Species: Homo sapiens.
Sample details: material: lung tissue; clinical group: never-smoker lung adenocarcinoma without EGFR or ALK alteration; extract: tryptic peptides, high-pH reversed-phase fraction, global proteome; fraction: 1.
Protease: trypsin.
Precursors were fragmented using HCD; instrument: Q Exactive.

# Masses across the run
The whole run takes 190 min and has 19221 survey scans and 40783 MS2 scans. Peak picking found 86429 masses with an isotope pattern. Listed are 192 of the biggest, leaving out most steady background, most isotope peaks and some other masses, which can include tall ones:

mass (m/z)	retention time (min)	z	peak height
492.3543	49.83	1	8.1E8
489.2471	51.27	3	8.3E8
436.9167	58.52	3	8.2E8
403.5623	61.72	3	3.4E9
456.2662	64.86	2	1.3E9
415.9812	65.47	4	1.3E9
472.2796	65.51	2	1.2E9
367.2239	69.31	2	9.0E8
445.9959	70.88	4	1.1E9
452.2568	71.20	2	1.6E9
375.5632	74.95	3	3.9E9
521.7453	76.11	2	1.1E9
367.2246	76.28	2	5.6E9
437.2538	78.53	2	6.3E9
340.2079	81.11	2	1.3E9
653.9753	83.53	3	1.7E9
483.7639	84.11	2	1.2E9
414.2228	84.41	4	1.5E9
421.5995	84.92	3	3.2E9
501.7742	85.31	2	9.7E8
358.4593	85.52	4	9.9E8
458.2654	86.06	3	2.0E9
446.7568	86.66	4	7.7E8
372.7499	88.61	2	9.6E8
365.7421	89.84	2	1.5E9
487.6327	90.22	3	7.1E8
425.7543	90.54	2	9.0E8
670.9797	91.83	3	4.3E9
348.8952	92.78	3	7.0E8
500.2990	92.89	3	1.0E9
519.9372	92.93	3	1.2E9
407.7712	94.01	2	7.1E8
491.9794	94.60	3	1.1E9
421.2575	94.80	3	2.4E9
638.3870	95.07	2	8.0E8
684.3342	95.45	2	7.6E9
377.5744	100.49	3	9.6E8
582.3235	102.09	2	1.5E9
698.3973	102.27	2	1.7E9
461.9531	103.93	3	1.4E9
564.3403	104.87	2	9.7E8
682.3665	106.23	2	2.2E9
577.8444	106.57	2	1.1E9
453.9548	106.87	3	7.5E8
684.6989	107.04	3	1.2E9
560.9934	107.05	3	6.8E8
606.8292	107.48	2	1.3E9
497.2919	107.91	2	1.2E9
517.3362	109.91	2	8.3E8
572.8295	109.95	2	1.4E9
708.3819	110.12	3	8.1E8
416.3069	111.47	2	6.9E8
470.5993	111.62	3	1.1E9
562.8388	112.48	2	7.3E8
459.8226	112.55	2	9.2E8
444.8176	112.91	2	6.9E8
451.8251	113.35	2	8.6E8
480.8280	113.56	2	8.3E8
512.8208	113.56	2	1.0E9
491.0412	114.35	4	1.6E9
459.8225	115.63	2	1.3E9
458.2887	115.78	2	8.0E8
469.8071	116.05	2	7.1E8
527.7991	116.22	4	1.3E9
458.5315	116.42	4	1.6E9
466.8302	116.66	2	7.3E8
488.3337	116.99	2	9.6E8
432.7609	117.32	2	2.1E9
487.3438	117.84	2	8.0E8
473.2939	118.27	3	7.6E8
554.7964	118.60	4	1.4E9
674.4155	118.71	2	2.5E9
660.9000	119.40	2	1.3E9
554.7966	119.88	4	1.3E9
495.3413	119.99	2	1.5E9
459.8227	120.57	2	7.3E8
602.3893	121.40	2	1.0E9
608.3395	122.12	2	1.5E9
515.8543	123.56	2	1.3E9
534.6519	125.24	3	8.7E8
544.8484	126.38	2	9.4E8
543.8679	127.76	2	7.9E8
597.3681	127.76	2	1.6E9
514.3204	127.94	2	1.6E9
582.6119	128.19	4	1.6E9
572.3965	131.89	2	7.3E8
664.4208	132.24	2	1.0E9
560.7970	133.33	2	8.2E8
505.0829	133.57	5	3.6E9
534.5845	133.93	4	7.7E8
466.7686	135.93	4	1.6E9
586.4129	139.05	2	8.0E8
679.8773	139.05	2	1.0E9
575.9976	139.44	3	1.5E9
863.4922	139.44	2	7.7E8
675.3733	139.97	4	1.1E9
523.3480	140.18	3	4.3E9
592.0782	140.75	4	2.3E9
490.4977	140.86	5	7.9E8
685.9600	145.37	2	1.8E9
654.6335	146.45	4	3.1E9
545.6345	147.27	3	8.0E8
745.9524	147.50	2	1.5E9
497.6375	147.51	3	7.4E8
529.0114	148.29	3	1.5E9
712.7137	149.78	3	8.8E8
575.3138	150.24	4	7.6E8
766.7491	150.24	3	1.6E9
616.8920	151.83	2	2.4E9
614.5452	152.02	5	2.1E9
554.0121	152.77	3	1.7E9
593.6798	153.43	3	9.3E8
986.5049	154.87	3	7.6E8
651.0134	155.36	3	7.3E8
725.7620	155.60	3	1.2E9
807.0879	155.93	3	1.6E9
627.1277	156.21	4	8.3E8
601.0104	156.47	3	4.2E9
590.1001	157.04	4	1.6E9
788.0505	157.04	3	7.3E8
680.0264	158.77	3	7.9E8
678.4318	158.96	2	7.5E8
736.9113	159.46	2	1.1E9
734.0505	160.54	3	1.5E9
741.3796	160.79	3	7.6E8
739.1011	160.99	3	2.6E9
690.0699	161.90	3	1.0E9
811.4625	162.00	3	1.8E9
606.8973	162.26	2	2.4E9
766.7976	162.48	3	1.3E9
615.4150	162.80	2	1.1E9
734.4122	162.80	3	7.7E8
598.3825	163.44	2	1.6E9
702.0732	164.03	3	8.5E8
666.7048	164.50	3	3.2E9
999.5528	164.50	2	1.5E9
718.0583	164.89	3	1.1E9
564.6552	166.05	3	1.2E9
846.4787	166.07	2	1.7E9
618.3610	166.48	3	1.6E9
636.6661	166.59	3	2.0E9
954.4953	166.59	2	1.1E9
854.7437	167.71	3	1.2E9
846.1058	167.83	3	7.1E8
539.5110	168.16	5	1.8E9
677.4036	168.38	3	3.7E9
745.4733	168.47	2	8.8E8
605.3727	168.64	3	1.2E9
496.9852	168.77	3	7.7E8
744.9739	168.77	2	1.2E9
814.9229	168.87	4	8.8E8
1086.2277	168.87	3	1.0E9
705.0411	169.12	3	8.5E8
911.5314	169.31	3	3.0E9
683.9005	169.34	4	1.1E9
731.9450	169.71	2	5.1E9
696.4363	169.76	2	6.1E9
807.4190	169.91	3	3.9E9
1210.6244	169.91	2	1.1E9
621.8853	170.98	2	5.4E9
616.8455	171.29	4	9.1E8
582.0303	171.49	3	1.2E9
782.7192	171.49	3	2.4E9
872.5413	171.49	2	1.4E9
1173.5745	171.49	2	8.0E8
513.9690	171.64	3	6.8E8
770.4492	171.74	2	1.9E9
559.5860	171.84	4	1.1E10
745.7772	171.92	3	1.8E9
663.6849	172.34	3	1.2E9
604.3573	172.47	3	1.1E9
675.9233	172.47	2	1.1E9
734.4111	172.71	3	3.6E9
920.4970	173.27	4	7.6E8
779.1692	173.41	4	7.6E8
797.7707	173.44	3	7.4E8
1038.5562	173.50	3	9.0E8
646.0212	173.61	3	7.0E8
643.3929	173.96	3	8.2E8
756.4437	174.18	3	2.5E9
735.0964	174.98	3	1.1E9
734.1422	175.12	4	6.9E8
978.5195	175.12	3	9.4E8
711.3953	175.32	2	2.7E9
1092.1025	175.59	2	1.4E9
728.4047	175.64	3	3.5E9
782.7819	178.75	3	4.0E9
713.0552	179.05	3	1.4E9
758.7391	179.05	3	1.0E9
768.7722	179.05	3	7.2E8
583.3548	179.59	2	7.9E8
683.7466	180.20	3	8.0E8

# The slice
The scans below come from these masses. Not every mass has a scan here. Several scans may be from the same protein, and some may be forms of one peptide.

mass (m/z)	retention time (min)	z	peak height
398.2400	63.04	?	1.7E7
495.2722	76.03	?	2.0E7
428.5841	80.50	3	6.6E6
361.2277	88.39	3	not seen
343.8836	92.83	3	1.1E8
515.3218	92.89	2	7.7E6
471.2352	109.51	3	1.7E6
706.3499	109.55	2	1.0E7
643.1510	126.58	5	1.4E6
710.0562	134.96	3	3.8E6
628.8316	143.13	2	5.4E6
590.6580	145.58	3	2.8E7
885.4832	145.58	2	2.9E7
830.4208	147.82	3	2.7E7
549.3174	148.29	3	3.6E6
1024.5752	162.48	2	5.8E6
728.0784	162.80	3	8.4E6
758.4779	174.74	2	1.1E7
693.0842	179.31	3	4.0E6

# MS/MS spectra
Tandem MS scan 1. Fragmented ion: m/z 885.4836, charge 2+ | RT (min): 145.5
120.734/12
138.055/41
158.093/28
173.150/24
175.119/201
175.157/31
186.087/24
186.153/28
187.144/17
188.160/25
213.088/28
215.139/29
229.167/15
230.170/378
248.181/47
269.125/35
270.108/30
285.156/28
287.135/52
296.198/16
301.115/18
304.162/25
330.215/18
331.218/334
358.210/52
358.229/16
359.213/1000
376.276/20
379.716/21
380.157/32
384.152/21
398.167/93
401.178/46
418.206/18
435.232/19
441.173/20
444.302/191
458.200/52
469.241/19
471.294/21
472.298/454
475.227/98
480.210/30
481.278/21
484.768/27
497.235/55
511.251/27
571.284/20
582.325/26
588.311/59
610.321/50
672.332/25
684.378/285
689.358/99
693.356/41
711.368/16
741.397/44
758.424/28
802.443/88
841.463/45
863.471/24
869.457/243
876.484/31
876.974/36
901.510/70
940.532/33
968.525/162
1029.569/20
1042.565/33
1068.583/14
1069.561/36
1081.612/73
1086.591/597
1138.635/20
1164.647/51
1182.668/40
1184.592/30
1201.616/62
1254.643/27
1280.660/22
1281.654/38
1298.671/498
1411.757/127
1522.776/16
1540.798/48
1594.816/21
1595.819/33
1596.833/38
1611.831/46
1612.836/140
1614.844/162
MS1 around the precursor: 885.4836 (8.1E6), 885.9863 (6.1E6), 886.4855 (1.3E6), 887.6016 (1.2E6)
Ion assignments: [(175.119, "y_1"), (304.162, "y_2"), (418.206, "y_3"), (475.227, "y_4"), (588.311, "y_5"), (689.358, "y_6"), (802.443, "y_7"), (901.510, "y_8"), (1029.569, "y_9"), (1086.591, "y_10"), (1201.616, "y_11"), (1298.671, "y_12"), (1411.757, "y_13"), (359.213, "b_1"), (472.298, "b_2"), (684.378, "b_4"), (741.397, "b_5"), (869.457, "b_6"), (968.525, "b_7"), (1081.612, "b_8"), (1182.668, "b_9"), (158.093, "y_1-NH3"), (287.135, "y_2-NH3"), (401.178, "y_3-NH3"), (458.200, "y_4-NH3"), (571.284, "y_5-NH3"), (672.332, "y_6-NH3"), (1068.583, "y_10-H2O"), (1069.561, "y_10-NH3"), (1184.592, "y_11-NH3"), (1280.660, "y_12-H2O"), (1281.654, "y_12-NH3"), (1164.647, "b_9-H2O"), (331.218, "a_1"), (444.302, "a_2"), (841.463, "a_6"), (940.532, "a_7"), (876.484, "precursor-H2O++"), (876.974, "precursor-NH3++"), (186.087, "int(GQ)"), (187.144, "int(IT-CO)"), (213.088, "int(PD)"), (215.139, "int(IT)"), (270.108, "int(PDG)"), (285.156, "int(GQV)"), (301.115, "int(DGQ)"), (398.167, "int(PDGQ)"), (497.235, "int(PDGQV)"), (610.321, "int(PDGQVI)"), (230.170, "cleaved tag")]
Shortlist: {"[TMT6plex]-ELPDGQVITIGNER": "firm"}
From: Actin, cytoplasmic 2 (ACTG1, P63261) (or a close relative)

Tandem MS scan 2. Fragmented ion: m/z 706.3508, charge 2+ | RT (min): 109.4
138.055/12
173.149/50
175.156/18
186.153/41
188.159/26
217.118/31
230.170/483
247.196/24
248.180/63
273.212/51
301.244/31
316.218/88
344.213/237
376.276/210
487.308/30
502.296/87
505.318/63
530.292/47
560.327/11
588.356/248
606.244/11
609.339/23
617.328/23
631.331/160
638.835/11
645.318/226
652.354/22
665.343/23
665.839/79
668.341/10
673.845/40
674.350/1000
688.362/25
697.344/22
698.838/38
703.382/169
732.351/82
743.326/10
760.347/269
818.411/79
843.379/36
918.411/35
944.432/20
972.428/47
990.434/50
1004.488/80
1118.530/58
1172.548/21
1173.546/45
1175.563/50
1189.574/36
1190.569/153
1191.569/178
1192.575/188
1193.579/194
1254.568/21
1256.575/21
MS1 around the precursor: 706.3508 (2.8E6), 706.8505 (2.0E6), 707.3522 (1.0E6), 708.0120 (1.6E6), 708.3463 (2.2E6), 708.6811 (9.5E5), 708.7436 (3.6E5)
Ion assignments: [(376.276, "y_1"), (505.318, "y_2"), (652.354, "y_3"), (344.213, "b_1"), (530.292, "b_2"), (645.318, "b_3"), (760.347, "b_4"), (487.308, "y_2-H2O"), (588.356, "y_3-CH4SO"), (703.382, "y_4-CH4SO"), (818.411, "y_5-CH4SO"), (1004.488, "y_6-CH4SO"), (743.326, "b_4-NH3"), (843.379, "b_5-CH4SO"), (972.428, "b_6-CH4SO"), (316.218, "a_1"), (502.296, "a_2"), (617.328, "a_3"), (732.351, "a_4"), (674.350, "precursor-CH4SO++"), (697.344, "precursor-H2O++"), (230.170, "cleaved tag")]
Shortlist: {"[TMT6plex]-NWDDM[Oxidation]EK[TMT6plex]": "firm"}
From: Actin, cytoplasmic 2 (ACTG1, P63261) (or a close relative)

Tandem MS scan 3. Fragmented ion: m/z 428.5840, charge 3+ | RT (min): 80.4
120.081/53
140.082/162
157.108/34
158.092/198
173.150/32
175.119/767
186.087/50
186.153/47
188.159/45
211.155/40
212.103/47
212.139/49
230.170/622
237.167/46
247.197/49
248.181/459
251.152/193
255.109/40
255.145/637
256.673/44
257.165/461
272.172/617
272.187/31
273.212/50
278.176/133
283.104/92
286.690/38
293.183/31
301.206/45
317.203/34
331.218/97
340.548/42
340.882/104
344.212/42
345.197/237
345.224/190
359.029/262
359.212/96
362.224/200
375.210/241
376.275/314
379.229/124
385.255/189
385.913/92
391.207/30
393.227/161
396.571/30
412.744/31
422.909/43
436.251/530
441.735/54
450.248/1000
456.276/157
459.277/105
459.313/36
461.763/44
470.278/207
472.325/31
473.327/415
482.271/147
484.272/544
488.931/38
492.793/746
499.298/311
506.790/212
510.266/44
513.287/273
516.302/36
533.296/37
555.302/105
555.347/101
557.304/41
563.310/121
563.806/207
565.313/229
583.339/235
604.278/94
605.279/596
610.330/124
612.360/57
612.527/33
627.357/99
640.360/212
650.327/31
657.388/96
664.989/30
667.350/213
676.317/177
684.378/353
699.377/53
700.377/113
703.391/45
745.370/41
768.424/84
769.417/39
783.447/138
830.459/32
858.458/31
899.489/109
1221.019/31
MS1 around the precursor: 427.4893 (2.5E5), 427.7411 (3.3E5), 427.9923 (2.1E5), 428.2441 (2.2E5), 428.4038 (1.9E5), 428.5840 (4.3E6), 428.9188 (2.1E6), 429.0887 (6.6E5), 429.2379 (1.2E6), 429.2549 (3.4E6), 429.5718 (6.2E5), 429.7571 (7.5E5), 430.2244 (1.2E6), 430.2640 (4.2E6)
Ion assignments: [(175.119, "y_1"), (272.172, "y_2"), (385.255, "y_3"), (499.298, "y_4"), (627.357, "y_5"), (684.378, "y_6"), (783.447, "y_7"), (470.278, "y_8++"), (345.197, "b_1"), (251.152, "b_2++"), (657.388, "b_4"), (393.227, "b_5++"), (899.489, "b_6"), (450.248, "b_6++"), (506.790, "b_7++"), (157.108, "y_1-H2O"), (158.092, "y_1-NH3"), (255.145, "y_2-NH3"), (482.271, "y_4-NH3"), (610.330, "y_5-NH3"), (667.350, "y_6-NH3"), (461.763, "y_8-NH3++"), (484.272, "b_2-NH3"), (583.339, "b_3-NH3"), (640.360, "b_4-NH3"), (768.424, "b_5-NH3"), (441.735, "b_6-NH3++"), (317.203, "a_1"), (422.909, "precursor-NH3+++"), (186.087, "int(GQ)"), (230.170, "cleaved tag")]
Shortlist: {"[TMT6plex]-DRVGQNLPR": "firm"}
From: Protein AAR2 homolog (AAR2, Q9Y312)

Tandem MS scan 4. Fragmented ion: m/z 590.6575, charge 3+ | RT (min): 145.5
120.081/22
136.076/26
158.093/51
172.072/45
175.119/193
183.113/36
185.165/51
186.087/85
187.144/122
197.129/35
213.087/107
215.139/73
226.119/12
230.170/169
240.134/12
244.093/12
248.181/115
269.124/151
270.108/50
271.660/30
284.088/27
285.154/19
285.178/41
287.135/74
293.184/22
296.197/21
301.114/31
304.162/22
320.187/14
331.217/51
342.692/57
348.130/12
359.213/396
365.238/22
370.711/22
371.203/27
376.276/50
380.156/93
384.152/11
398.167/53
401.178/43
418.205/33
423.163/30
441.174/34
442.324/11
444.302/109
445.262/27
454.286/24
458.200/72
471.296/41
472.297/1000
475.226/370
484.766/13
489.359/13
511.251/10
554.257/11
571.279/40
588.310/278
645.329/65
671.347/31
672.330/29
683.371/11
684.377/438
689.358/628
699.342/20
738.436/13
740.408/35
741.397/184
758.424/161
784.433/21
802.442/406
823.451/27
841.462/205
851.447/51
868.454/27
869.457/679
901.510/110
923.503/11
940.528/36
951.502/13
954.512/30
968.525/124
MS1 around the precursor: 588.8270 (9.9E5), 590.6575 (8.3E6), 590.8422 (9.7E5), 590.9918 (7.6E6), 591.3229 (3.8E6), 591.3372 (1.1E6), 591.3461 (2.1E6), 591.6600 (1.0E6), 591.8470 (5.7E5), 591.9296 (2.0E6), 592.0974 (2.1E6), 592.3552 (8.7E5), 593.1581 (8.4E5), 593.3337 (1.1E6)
Same neutral mass as scan 1, in a different charge state and at about the same time. The peaks in common include that scan's y_1, y_2, y_3, y_4, y_5, y_6, y_7 and y_8.
Ion assignments: [(175.119, "y_1"), (304.162, "y_2"), (418.205, "y_3"), (475.226, "y_4"), (588.310, "y_5"), (689.358, "y_6"), (802.442, "y_7"), (901.510, "y_8"), (359.213, "b_1"), (472.297, "b_2"), (684.377, "b_4"), (741.397, "b_5"), (869.457, "b_6"), (968.525, "b_7"), (158.093, "y_1-NH3"), (287.135, "y_2-NH3"), (401.178, "y_3-NH3"), (458.200, "y_4-NH3"), (571.279, "y_5-NH3"), (671.347, "y_6-H2O"), (672.330, "y_6-NH3"), (784.433, "y_7-H2O"), (454.286, "b_2-H2O"), (851.447, "b_6-H2O"), (951.502, "b_7-NH3"), (331.217, "a_1"), (444.302, "a_2"), (841.462, "a_6"), (940.528, "a_7"), (172.072, "int(GN)"), (186.087, "int(GQ)"), (187.144, "int(IT-CO)"), (197.129, "int(IT-H2O)"), (213.087, "int(PD)"), (215.139, "int(IT)"), (244.093, "int(NE)"), (270.108, "int(PDG)"), (285.154, "int(GQV)"), (301.114, "int(DGQ)"), (398.167, "int(PDGQ)"), (230.170, "cleaved tag")]
Shortlist: {"[TMT6plex]-ELPDGQVITIGNER": "firm"}
From: Actin, cytoplasmic 2 (ACTG1, P63261) (or a close relative)

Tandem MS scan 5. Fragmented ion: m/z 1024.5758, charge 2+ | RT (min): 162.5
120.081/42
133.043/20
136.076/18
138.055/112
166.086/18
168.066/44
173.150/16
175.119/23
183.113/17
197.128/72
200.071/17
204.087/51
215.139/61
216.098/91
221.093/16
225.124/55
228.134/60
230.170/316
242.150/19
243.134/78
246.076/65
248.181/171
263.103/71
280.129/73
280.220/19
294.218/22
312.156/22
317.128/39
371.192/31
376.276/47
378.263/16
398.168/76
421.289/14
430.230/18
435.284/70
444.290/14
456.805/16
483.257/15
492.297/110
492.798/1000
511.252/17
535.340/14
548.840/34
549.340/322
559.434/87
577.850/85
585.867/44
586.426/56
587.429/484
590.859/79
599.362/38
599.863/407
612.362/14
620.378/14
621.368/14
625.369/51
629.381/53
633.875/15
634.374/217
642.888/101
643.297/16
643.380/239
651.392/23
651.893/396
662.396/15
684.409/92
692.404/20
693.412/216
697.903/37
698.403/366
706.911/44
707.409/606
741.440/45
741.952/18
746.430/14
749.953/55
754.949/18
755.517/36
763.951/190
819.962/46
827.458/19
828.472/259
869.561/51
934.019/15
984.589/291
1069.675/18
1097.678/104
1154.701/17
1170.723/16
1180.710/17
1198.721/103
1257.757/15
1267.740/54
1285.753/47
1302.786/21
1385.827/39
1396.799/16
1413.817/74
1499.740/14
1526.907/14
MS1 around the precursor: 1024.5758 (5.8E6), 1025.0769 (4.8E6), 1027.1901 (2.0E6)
Ion assignments: [(166.086, "y_1"), (280.129, "y_2"), (587.429, "b_1"), (755.517, "b_3"), (869.561, "b_4"), (984.589, "b_5"), (1097.678, "b_6"), (1198.721, "b_7"), (599.863, "b_7++"), (1285.753, "b_8"), (643.380, "b_8++"), (1413.817, "b_9"), (707.409, "b_9++"), (1526.907, "b_10"), (763.951, "b_10++"), (828.472, "b_11++"), (263.103, "y_2-NH3"), (1180.710, "b_7-H2O"), (590.859, "b_7-H2O++"), (1267.740, "b_8-H2O"), (634.374, "b_8-H2O++"), (698.403, "b_9-H2O++"), (754.949, "b_10-H2O++"), (819.962, "b_11-NH3++"), (559.434, "a_1"), (1069.675, "a_6"), (1170.723, "a_7"), (1257.757, "a_8"), (197.128, "int(IT-H2O)"), (215.139, "int(IT)"), (216.098, "int(SQ)"), (225.124, "int(LE-H2O)"), (228.134, "int(IN)"), (242.150, "int(QL)"), (243.134, "int(LE)"), (371.192, "int(QLE)"), (398.168, "int(PAND)"), (430.230, "int(ITSQ)"), (511.252, "int(PANDI)"), (120.081, "imm(F)"), (230.170, "cleaved tag")]
Shortlist: {"[TMT6plex]-K[TMT6plex]PANDITSQLEINF": "firm"}
From: SERPINE1 mRNA-binding protein 1 (SERBP1, Q8NC51) (or a close relative)

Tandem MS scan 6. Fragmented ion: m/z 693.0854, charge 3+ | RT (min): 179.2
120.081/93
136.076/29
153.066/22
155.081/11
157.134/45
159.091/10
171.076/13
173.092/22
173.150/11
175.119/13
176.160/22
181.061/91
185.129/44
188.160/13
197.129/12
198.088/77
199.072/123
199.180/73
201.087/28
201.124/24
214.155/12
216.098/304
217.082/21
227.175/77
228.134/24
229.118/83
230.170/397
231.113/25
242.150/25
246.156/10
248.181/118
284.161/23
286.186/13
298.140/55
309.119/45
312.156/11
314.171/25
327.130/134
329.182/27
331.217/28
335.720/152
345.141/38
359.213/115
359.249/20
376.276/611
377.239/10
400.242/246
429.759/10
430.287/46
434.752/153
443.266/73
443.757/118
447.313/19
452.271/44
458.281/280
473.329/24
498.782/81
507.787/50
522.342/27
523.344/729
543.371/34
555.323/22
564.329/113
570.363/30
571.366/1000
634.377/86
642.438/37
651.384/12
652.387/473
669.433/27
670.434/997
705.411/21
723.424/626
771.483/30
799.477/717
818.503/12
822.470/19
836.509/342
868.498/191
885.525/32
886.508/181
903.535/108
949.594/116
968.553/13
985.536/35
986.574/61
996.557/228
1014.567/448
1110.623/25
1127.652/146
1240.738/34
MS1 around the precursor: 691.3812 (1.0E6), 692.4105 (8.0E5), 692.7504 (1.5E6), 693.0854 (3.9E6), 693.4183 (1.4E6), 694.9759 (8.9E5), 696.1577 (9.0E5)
Ion assignments: [(376.276, "y_1"), (523.344, "y_2"), (652.387, "y_3"), (723.424, "y_4"), (836.509, "y_5"), (949.594, "y_6"), (359.213, "b_1"), (458.281, "b_2"), (571.366, "b_3"), (670.434, "b_4"), (799.477, "b_5"), (886.508, "b_6"), (1014.567, "b_7"), (1127.652, "b_8"), (1240.738, "b_9"), (359.249, "y_1-NH3"), (634.377, "y_3-H2O"), (705.411, "y_4-H2O"), (818.503, "y_5-H2O"), (868.498, "b_6-H2O"), (996.557, "b_7-H2O"), (1110.623, "b_8-NH3"), (331.217, "a_1"), (430.287, "a_2"), (543.371, "a_3"), (642.438, "a_4"), (771.483, "a_5"), (986.574, "a_7"), (157.134, "int(LA-CO)"), (173.092, "int(AE-CO)"), (185.129, "int(LA)"), (198.088, "int(SQ-H2O)"), (199.072, "int(ES-H2O)"), (199.180, "int(LL-CO)"), (201.087, "int(AE)"), (201.124, "int(VE-CO)"), (214.155, "int(QL-CO)"), (216.098, "int(SQ)"), (217.082, "int(ES)"), (227.175, "int(LL)"), (229.118, "int(VE)"), (242.150, "int(QL)"), (314.171, "int(LAE)"), (327.130, "int(ESQ-H2O)"), (329.182, "int(SQL)"), (345.141, "int(ESQ)"), (120.081, "imm(F)"), (230.170, "cleaved tag")]
Shortlist: {"[TMT6plex]-EVLVESQLLLAEFK[TMT6plex] with an M+1 precursor": "firm"}
From: Intermembrane lipid transfer protein VPS13D (VPS13D, Q5THJ4)

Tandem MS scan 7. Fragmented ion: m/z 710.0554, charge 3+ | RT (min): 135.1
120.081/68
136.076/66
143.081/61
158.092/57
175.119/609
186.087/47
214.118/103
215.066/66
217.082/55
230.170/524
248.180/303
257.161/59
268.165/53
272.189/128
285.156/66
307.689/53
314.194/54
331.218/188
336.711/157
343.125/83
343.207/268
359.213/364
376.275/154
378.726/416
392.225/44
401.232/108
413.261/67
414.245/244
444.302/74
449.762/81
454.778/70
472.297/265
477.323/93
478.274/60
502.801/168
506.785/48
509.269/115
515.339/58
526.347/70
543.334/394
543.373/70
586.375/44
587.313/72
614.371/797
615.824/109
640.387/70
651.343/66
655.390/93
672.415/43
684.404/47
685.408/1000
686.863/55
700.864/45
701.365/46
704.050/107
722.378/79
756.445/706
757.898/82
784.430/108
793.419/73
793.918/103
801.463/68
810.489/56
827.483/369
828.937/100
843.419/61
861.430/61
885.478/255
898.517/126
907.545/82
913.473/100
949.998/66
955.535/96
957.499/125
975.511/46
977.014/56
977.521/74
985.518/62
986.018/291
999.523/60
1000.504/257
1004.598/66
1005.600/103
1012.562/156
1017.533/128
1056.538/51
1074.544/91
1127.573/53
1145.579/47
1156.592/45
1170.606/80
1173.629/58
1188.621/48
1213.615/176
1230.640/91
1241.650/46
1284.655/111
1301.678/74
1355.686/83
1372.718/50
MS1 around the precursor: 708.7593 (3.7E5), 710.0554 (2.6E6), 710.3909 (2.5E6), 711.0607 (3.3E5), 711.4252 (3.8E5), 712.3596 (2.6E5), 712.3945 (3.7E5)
Ion assignments: [(175.119, "y_1"), (331.218, "y_2"), (543.373, "y_4"), (272.189, "y_4++"), (672.415, "y_5"), (336.711, "y_5++"), (801.463, "y_6"), (401.232, "y_6++"), (1017.533, "y_8"), (509.269, "y_8++"), (1173.629, "y_10"), (587.313, "y_10++"), (1230.640, "y_11"), (615.824, "y_11++"), (1301.678, "y_12"), (651.343, "y_12++"), (1372.718, "y_13"), (686.863, "y_13++"), (722.378, "y_14++"), (757.898, "y_15++"), (793.419, "y_16++"), (828.937, "y_17++"), (885.478, "y_18++"), (359.213, "b_1"), (472.297, "b_2"), (543.334, "b_3"), (614.371, "b_4"), (685.408, "b_5"), (756.445, "b_6"), (827.483, "b_7"), (898.517, "b_8"), (955.535, "b_9"), (1012.562, "b_10"), (977.521, "b_18++"), (158.092, "y_1-NH3"), (314.194, "y_2-NH3"), (413.261, "y_3-NH3"), (526.347, "y_4-NH3"), (655.390, "y_5-NH3"), (784.430, "y_6-NH3"), (392.225, "y_6-H2O++"), (913.473, "y_7-NH3"), (999.523, "y_8-H2O"), (1000.504, "y_8-NH3"), (1156.592, "y_10-NH3"), (1213.615, "y_11-NH3"), (1284.655, "y_12-NH3"), (1355.686, "y_13-NH3"), (444.302, "a_2"), (515.339, "a_3"), (586.375, "a_4"), (704.050, "precursor-H2O+++"), (143.081, "int(AA)"), (186.087, "int(AGG)"), (214.118, "int(AAA)"), (217.082, "int(SE)"), (285.156, "int(AAAA)"), (230.170, "cleaved tag"), (793.918, "y_16++ M+1")]
Shortlist: {"[TMT6plex]-ELAAAAAAGGVSEEELVRR": "firm"}
From: Tumor necrosis factor alpha-induced protein 2 (TNFAIP2, Q03169)

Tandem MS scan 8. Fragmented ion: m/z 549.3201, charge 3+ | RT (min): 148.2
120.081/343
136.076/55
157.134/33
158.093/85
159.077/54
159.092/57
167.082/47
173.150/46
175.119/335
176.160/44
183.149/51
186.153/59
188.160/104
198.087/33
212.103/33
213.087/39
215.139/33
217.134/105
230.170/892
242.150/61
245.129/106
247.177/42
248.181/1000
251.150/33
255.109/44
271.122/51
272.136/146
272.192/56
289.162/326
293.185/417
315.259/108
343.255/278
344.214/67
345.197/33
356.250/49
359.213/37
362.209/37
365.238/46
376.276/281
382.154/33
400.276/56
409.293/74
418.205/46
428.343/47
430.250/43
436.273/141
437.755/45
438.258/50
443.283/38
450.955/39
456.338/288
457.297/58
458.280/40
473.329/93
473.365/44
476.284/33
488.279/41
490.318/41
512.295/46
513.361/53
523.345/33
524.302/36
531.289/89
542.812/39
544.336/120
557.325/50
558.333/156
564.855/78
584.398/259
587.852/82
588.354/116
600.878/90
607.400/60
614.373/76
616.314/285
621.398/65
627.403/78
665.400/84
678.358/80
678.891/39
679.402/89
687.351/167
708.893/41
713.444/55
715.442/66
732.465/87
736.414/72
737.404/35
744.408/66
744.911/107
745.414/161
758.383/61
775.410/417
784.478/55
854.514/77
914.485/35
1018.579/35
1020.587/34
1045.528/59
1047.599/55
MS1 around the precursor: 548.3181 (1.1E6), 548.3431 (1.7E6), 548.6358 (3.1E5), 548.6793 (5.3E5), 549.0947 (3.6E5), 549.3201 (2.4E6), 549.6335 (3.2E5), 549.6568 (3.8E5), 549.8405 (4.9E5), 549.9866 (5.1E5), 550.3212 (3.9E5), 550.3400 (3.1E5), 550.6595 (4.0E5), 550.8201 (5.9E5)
Ion assignments: [(175.119, "y_1"), (289.162, "y_2"), (418.205, "y_3"), (531.289, "y_4"), (678.358, "y_5"), (775.410, "y_6"), (343.255, "b_1"), (456.338, "b_2"), (584.398, "b_3"), (715.442, "b_4"), (436.273, "b_5++"), (558.333, "b_7++"), (679.402, "b_9++"), (736.414, "b_10++"), (158.093, "y_1-NH3"), (272.136, "y_2-NH3"), (758.383, "y_6-NH3"), (914.485, "y_7-NH3"), (1045.528, "y_8-NH3"), (854.514, "b_5-NH3"), (476.284, "b_6-NH3++"), (315.259, "a_1"), (428.343, "a_2"), (120.081, "imm(F)"), (230.170, "cleaved tag")]
Shortlist: {"[TMT6plex]-LIQMRPFLENR": "firm"}
From: DNA polymerase delta subunit 2 (POLD2, P49005)

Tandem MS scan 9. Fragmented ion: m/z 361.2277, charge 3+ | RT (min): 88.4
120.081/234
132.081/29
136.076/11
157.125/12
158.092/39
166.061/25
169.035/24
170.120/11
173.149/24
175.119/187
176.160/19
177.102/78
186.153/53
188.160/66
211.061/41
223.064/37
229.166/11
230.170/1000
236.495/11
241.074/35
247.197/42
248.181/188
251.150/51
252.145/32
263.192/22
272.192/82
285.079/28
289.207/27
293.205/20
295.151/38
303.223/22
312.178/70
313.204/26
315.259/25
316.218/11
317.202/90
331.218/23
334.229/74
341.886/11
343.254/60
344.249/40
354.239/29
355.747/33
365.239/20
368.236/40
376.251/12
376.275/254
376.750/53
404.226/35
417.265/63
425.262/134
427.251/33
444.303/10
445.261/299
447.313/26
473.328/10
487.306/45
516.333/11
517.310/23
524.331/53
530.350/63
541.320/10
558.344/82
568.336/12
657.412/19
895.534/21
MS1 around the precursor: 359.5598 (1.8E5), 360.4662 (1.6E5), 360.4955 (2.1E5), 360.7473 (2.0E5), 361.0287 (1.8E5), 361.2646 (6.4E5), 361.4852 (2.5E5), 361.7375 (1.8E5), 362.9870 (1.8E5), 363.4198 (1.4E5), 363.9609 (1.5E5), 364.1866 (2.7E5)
Ion assignments: [(175.119, "y_1"), (312.178, "y_2"), (425.262, "y_3"), (524.331, "y_4"), (317.202, "b_1"), (445.261, "b_2"), (558.344, "b_3"), (657.412, "b_4"), (158.092, "y_1-NH3"), (295.151, "y_2-NH3"), (427.251, "b_2-H2O"), (541.320, "b_3-NH3"), (289.207, "a_1"), (417.265, "a_2"), (530.350, "a_3"), (230.170, "cleaved tag")]
Shortlist: {"[TMT6plex]-SQIVLHR": "fair", "[TMT6plex]-SQLVIHR": "speculative"}
From: Protein diaphanous homolog 3 (DIAPH3, Q9NSV4) (or a close relative)

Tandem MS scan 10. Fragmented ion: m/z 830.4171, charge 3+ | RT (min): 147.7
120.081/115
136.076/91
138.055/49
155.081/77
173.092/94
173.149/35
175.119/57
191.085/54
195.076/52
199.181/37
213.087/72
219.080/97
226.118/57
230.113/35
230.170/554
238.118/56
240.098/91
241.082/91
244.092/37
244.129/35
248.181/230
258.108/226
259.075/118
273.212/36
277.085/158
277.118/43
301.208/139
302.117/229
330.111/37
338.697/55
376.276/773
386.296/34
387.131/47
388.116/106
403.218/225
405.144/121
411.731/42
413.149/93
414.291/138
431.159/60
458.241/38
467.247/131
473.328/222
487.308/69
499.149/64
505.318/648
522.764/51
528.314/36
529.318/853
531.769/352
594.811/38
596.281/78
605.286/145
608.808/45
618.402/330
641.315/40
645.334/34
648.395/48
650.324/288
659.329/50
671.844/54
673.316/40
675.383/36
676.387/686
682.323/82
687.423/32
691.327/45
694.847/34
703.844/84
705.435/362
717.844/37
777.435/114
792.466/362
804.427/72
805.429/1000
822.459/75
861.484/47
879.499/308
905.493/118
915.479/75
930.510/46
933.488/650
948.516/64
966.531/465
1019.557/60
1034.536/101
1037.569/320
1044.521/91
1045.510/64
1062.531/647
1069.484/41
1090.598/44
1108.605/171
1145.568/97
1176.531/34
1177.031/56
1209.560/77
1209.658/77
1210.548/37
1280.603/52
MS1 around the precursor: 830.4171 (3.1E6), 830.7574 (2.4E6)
Ion assignments: [(376.276, "y_1"), (505.318, "y_2"), (618.402, "y_3"), (705.435, "y_4"), (792.466, "y_5"), (879.499, "y_6"), (966.531, "y_7"), (1037.569, "y_8"), (1108.605, "y_9"), (1209.658, "y_10"), (301.208, "b_1"), (414.291, "b_2"), (529.318, "b_3"), (676.387, "b_4"), (805.429, "b_5"), (933.488, "b_6"), (1062.531, "b_7"), (1209.560, "b_8"), (1280.603, "b_9"), (487.308, "y_2-H2O"), (687.423, "y_4-H2O"), (861.484, "y_6-H2O"), (948.516, "y_7-H2O"), (1019.557, "y_8-H2O"), (1090.598, "y_9-H2O"), (915.479, "b_6-H2O"), (1044.521, "b_7-H2O"), (1045.510, "b_7-NH3"), (1145.568, "b_8-CH4SO"), (273.212, "a_1"), (386.296, "a_2"), (648.395, "a_4"), (777.435, "a_5"), (905.493, "a_6"), (1034.536, "a_7"), (155.081, "int(AT-H2O)"), (173.092, "int(AT)"), (191.085, "int(M[Oxidation]A-CO)"), (219.080, "int(M[Oxidation]A)"), (226.118, "int(ATA-H2O)"), (230.113, "int(AAS)"), (240.098, "int(EQ-H2O)"), (244.129, "int(ATA)"), (258.108, "int(EQ)"), (259.075, "int(EM[Oxidation]-H2O)"), (277.085, "int(EM[Oxidation])"), (277.118, "int(FE)"), (387.131, "int(QEM[Oxidation]-H2O)"), (405.144, "int(QEM[Oxidation])"), (120.081, "imm(F)"), (230.170, "cleaved tag")]
Shortlist: {"[TMT6plex]-ALDFEQEM[Oxidation]ATAASSSSLEK[TMT6plex]": "firm"}
From: Actin, cytoplasmic 2 (ACTG1, P63261) (or a close relative)

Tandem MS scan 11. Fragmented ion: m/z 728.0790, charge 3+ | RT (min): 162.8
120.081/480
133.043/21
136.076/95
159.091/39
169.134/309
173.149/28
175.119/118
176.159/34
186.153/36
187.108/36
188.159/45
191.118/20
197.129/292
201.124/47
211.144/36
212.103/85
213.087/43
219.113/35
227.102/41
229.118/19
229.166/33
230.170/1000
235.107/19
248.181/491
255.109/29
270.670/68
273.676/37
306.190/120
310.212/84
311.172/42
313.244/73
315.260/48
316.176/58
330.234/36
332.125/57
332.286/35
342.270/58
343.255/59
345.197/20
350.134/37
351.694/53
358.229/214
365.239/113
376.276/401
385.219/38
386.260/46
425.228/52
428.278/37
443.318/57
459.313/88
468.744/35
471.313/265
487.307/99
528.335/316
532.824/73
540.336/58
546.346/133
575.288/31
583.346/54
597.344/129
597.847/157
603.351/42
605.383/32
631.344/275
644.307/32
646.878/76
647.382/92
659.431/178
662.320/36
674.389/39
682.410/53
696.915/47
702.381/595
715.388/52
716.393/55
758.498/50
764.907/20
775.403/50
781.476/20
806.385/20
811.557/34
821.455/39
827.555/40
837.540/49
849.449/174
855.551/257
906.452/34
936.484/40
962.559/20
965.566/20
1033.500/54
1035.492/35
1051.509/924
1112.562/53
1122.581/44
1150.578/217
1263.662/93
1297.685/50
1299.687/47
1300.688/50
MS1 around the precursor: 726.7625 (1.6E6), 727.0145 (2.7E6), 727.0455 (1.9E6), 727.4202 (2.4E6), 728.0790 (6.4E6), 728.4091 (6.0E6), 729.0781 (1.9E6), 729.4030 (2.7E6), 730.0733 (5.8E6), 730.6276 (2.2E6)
Ion assignments: [(376.276, "y_1"), (358.229, "b_1"), (471.313, "b_2"), (631.344, "b_3"), (702.381, "b_4"), (849.449, "b_5"), (936.484, "b_6"), (1051.509, "b_7"), (1150.578, "b_8"), (1263.662, "b_9"), (459.313, "y_2-CH4SO"), (546.346, "y_3-CH4SO"), (659.431, "y_4-CH4SO"), (758.498, "y_5-CH4SO"), (855.551, "y_6-CH4SO"), (1033.500, "b_7-H2O"), (330.234, "a_1"), (443.318, "a_2"), (603.351, "a_3"), (674.389, "a_4"), (821.455, "a_5"), (1122.581, "a_8"), (310.212, "int(VLP)"), (332.125, "int(FSD-H2O)"), (350.134, "int(FSD)"), (120.081, "imm(F)"), (133.043, "imm(C(cam))"), (230.170, "cleaved tag")]
Shortlist: {"[TMT6plex]-QIC[Carbamidomethyl]AFSDVLPVLSM[Oxidation]K[TMT6plex]": "fair", "[TMT6plex]-QIC[Carbamidomethyl]AFSDVLP[Oxidation]VLSMK[TMT6plex]": "speculative"}
From: Protein AAR2 homolog (AAR2, Q9Y312)

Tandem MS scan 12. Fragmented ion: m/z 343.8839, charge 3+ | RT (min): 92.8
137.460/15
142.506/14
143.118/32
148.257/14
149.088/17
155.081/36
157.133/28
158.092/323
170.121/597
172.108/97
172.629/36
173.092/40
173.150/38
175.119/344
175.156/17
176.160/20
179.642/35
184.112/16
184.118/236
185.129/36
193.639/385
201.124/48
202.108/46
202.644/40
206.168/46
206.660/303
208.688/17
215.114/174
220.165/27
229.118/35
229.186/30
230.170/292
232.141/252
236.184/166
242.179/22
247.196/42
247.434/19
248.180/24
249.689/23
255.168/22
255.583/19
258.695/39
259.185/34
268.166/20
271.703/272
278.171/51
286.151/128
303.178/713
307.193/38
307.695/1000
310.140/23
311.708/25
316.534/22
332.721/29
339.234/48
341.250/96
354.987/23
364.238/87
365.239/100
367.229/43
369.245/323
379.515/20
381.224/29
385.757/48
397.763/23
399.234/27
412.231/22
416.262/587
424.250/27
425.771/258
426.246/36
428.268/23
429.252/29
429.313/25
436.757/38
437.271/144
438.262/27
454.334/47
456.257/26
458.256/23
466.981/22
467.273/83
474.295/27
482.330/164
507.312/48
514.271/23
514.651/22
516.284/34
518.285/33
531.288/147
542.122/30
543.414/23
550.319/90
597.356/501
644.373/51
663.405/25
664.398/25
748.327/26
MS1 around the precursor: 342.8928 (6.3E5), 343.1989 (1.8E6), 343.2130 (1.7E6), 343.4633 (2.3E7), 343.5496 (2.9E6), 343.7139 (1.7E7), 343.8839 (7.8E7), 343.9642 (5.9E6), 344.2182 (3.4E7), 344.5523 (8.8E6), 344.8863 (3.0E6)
Ion assignments: [(175.119, "y_1"), (232.141, "y_2"), (303.178, "y_3"), (416.262, "y_4"), (531.288, "y_5"), (644.373, "y_6"), (193.639, "b_1++"), (307.695, "b_3++"), (364.238, "b_4++"), (428.268, "b_6++"), (158.092, "y_1-NH3"), (215.114, "y_2-NH3"), (286.151, "y_3-NH3"), (399.234, "y_4-NH3"), (482.330, "b_2-NH3"), (597.356, "b_3-NH3"), (157.133, "int(LA-CO)"), (185.129, "int(LA)"), (201.124, "int(LD-CO)"), (229.118, "int(LD)"), (230.170, "cleaved tag")]
Shortlist: {"[TMT6plex]-RLDLAGR": "tentative", "[TMT6plex]-RLDIAGR": "speculative", "[TMT6plex]-RIDIAGR": "speculative"}
From: Actin, cytoplasmic 2 (ACTG1, P63261) (or a close relative)

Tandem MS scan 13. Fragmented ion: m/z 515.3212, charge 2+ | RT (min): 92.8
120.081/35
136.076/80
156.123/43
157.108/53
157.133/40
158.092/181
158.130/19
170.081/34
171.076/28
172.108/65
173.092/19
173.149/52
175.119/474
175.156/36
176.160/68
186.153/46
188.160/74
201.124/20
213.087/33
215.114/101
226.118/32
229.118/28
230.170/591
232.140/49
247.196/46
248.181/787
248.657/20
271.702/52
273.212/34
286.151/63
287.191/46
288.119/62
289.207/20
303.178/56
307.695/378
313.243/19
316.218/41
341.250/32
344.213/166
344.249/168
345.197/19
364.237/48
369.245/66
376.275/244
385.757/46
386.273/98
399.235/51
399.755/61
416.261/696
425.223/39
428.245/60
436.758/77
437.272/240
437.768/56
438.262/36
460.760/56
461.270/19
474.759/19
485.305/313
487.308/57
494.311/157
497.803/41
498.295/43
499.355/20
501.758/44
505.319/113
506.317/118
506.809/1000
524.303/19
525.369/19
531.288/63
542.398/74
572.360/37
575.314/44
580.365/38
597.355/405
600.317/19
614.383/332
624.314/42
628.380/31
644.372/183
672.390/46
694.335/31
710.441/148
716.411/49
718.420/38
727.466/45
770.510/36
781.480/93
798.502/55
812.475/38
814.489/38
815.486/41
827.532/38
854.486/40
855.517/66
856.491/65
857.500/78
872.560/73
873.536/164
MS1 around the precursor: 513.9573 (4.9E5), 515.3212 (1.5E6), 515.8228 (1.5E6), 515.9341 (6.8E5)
Ion assignments: [(175.119, "y_1"), (232.140, "y_2"), (303.178, "y_3"), (416.261, "y_4"), (531.288, "y_5"), (644.372, "y_6"), (386.273, "b_1"), (499.355, "b_2"), (614.383, "b_3"), (727.466, "b_4"), (364.237, "b_4++"), (798.502, "b_5"), (399.755, "b_5++"), (855.517, "b_6"), (157.108, "y_1-H2O"), (158.092, "y_1-NH3"), (215.114, "y_2-NH3"), (286.151, "y_3-NH3"), (399.235, "y_4-NH3"), (597.355, "b_3-NH3"), (710.441, "b_4-NH3"), (781.480, "b_5-NH3"), (770.510, "a_5"), (827.532, "a_6"), (506.317, "precursor-H2O++"), (506.809, "precursor-NH3++"), (201.124, "int(LD-CO)"), (229.118, "int(LD)"), (230.170, "cleaved tag")]
Shortlist: {"[TMT6plex]-RLDLAGR": "tentative", "[TMT6plex]-RLDIAGR": "speculative", "[TMT6plex]-RIDIAGR": "speculative"}
From: Actin, cytoplasmic 2 (ACTG1, P63261) (or a close relative)

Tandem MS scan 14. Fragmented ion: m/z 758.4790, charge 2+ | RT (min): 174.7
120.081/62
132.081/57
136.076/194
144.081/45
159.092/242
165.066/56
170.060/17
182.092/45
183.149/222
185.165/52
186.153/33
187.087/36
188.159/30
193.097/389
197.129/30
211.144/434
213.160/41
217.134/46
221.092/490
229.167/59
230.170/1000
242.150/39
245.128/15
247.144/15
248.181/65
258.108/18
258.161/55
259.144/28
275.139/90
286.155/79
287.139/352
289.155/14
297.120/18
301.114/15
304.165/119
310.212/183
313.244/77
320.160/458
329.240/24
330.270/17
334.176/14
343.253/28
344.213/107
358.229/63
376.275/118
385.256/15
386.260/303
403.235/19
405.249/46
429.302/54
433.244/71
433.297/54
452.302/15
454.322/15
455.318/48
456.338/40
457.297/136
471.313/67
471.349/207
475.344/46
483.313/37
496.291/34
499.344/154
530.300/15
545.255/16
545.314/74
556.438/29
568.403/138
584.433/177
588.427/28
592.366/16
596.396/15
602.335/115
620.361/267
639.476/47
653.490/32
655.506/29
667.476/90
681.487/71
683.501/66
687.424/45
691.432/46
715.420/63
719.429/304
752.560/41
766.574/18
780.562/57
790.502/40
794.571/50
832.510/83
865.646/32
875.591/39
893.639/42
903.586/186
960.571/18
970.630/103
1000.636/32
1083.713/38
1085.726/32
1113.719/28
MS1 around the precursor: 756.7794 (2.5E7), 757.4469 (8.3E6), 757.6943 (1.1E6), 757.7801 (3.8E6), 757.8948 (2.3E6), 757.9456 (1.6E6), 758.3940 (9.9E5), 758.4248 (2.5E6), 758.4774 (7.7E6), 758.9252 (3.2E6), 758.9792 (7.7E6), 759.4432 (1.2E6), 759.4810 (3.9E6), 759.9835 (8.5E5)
Ion assignments: [(304.165, "y_2"), (403.235, "y_3"), (970.630, "y_6"), (1083.713, "y_7"), (221.092, "b_2"), (320.160, "b_3"), (433.244, "b_4"), (903.586, "b_6"), (452.302, "b_6++"), (1000.636, "b_7"), (1113.719, "b_8"), (286.155, "y_2-H2O"), (691.432, "b_10-NH3++"), (193.097, "a_2"), (405.249, "a_4"), (875.591, "a_6"), (1085.726, "a_8"), (310.212, "int(PLV)"), (496.291, "int(PLVW)"), (568.403, "int(IK[TMT6plex]P)"), (584.433, "int(IIK[TMT6plex])"), (681.487, "int(IIK[TMT6plex]P)"), (683.501, "int(VIIK[TMT6plex])"), (136.076, "imm(Y)"), (159.092, "imm(W)"), (230.170, "cleaved tag")]
Shortlist: {"GYVIIK[TMT6plex]PLVWV": "firm"}
From: Serum amyloid P-component (APCS, P02743)

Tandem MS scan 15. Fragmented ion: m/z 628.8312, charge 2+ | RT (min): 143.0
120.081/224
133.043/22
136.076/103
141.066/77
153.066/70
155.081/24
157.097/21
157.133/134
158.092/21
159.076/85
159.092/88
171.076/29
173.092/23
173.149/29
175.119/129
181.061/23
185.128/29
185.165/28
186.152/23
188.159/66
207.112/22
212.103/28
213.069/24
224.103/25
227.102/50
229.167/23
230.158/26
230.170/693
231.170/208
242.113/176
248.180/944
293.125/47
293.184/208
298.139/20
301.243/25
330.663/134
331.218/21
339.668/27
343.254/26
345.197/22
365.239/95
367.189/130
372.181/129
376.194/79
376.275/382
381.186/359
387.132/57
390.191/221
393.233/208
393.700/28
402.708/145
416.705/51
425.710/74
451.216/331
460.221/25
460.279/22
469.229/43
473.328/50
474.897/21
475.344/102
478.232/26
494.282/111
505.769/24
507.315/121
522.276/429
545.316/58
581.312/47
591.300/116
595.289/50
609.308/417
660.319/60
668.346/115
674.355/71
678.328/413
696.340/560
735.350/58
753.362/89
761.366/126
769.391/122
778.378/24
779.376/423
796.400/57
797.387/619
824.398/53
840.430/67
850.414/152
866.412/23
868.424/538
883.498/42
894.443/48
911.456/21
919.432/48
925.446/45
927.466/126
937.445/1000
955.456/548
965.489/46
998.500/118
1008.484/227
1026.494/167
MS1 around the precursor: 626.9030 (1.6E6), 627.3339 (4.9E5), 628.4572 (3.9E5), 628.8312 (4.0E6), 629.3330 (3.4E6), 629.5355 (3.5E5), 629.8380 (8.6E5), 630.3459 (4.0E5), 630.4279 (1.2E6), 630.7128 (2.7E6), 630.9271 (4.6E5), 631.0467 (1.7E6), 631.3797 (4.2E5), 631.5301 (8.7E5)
Ion assignments: [(231.170, "y_2"), (460.279, "y_5"), (393.233, "b_1"), (522.276, "b_2"), (609.308, "b_3"), (696.340, "b_4"), (797.387, "b_5"), (868.424, "b_6"), (955.456, "b_7"), (1026.494, "b_8"), (591.300, "b_3-H2O"), (678.328, "b_4-H2O"), (779.376, "b_5-H2O"), (850.414, "b_6-H2O"), (937.445, "b_7-H2O"), (1008.484, "b_8-H2O"), (365.239, "a_1"), (494.282, "a_2"), (581.312, "a_3"), (668.346, "a_4"), (769.391, "a_5"), (840.430, "a_6"), (927.466, "a_7"), (998.500, "a_8"), (141.066, "int(AS-H2O)"), (155.081, "int(TA-H2O)"), (157.133, "int(AL-CO)"), (159.076, "int(AS)"), (173.092, "int(TA)"), (185.128, "int(AL)"), (136.076, "imm(Y)"), (230.170, "cleaved tag")]
Shortlist: {"[TMT6plex]-YESSTASALV": "firm"}
From: Small ribosomal subunit protein uS15 (RPS13, P62277)

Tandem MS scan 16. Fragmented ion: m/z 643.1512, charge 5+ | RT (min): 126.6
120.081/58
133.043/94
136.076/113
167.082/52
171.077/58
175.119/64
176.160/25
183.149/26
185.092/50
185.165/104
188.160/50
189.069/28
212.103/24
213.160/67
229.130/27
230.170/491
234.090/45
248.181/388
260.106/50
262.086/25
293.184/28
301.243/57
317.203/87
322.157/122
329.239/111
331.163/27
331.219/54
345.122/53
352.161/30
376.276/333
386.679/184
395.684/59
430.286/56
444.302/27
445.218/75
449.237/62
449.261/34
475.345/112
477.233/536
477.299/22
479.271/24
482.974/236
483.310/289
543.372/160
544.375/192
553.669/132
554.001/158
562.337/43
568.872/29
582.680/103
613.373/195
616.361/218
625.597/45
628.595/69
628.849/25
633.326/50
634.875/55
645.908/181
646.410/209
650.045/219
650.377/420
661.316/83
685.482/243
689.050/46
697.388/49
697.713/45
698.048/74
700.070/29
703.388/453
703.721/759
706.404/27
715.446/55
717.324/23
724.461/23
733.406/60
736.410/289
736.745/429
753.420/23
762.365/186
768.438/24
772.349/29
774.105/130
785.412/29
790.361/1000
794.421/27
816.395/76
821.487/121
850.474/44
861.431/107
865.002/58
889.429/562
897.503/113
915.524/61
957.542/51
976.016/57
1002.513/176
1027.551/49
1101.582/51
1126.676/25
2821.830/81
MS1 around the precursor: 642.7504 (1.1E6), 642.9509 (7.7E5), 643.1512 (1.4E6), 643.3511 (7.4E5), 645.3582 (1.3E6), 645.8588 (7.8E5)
Ion assignments: [(376.276, "y_1"), (475.345, "y_2"), (685.482, "y_4"), (568.872, "y_8++"), (645.908, "y_10++"), (482.974, "y_11+++"), (553.669, "y_13+++"), (582.680, "y_14+++"), (616.361, "y_15+++"), (650.045, "y_16+++"), (703.388, "y_17+++"), (736.410, "y_18+++"), (774.105, "y_19+++"), (317.203, "b_1"), (477.233, "b_2"), (661.316, "b_4"), (790.361, "b_5"), (889.429, "b_6"), (1002.513, "b_7"), (1101.582, "b_8"), (715.446, "y_11-NH3++"), (821.487, "y_13-NH3++"), (865.002, "y_14-NH3++"), (915.524, "y_15-NH3++"), (772.349, "b_5-H2O"), (449.237, "a_2"), (633.326, "a_4"), (762.365, "a_5"), (861.431, "a_6"), (167.082, "int(PS-H2O)"), (185.092, "int(PS)"), (185.165, "int(VL-CO)"), (213.160, "int(VL)"), (234.090, "int(C[Carbamidomethyl]T-CO)"), (260.106, "int(VC[Carbamidomethyl])"), (262.086, "int(C[Carbamidomethyl]T)"), (345.122, "int(C[Carbamidomethyl]PS)"), (133.043, "imm(C(cam))"), (230.170, "cleaved tag"), (483.310, "y_11+++ M+1"), (554.001, "y_13+++ M+1"), (646.410, "y_10++ M+1"), (650.377, "y_16+++ M+1"), (703.721, "y_17+++ M+1"), (736.745, "y_18+++ M+1")]
Shortlist: {"[TMT6plex]-SC[Carbamidomethyl]PSEVLVC[Carbamidomethyl]TTSPDRPGPPTRPLVK[TMT6plex] with an M+3 precursor": "firm"}
From: Fibronectin type III domain-containing protein 3B (FNDC3B, Q53EP0)

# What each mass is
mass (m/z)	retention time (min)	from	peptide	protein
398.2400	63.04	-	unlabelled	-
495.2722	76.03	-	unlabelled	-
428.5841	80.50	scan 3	[TMT6plex]-DRVGQNLPR	AAR2
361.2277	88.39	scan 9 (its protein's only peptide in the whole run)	[TMT6plex]-SQIVLHR (I or L uncertain)	DIAPH3 (or a close relative) (rests on one peptide)
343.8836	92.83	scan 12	[TMT6plex]-RLDLAGR (I or L uncertain)	ACTG1 (or a close relative)
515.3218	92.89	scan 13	[TMT6plex]-RLDLAGR (I or L uncertain)	ACTG1 (or a close relative)
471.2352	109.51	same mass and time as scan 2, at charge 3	[TMT6plex]-NWDDM[Oxidation]EK[TMT6plex]	ACTG1 (or a close relative)
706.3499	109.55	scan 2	[TMT6plex]-NWDDM[Oxidation]EK[TMT6plex]	ACTG1 (or a close relative)
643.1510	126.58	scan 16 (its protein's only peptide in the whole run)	[TMT6plex]-SC[Carbamidomethyl]PSEVLVC[Carbamidomethyl]TTSPDRPGPPTRPLVK[TMT6plex] with an M+3 precursor	FNDC3B (rests on one peptide)
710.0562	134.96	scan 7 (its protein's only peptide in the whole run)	[TMT6plex]-ELAAAAAAGGVSEEELVRR	TNFAIP2 (rests on one peptide)
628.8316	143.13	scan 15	[TMT6plex]-YESSTASALV	RPS13
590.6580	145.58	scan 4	[TMT6plex]-ELPDGQVITIGNER	ACTG1 (or a close relative)
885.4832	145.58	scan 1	[TMT6plex]-ELPDGQVITIGNER	ACTG1 (or a close relative)
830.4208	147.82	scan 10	[TMT6plex]-ALDFEQEM[Oxidation]ATAASSSSLEK[TMT6plex]	ACTG1 (or a close relative)
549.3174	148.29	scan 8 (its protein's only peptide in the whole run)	[TMT6plex]-LIQMRPFLENR	POLD2 (rests on one peptide)
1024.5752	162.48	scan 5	[TMT6plex]-K[TMT6plex]PANDITSQLEINF	SERBP1 (or a close relative)
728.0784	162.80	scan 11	[TMT6plex]-QIC[Carbamidomethyl]AFSDVLPVLSM[Oxidation]K[TMT6plex] (site uncertain)	AAR2
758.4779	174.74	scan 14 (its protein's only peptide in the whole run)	GYVIIK[TMT6plex]PLVWV	APCS (rests on one peptide)
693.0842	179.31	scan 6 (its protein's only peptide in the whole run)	[TMT6plex]-EVLVESQLLLAEFK[TMT6plex] with an M+1 precursor	VPS13D (rests on one peptide)

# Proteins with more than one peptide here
- Scans 1, 2, 4, 10, 12 and 13: 4 peptides of Actin, cytoplasmic 2 (ACTG1, P63261). These scans cover residues 78-84, 177-183, 220-238 and 241-254 of its 375 residues. Each could also come from a close relative.
- Scans 3 and 11: 2 peptides of Protein AAR2 homolog (AAR2, Q9Y312). These scans cover residues 154-168 and 172-180 of its 384 residues.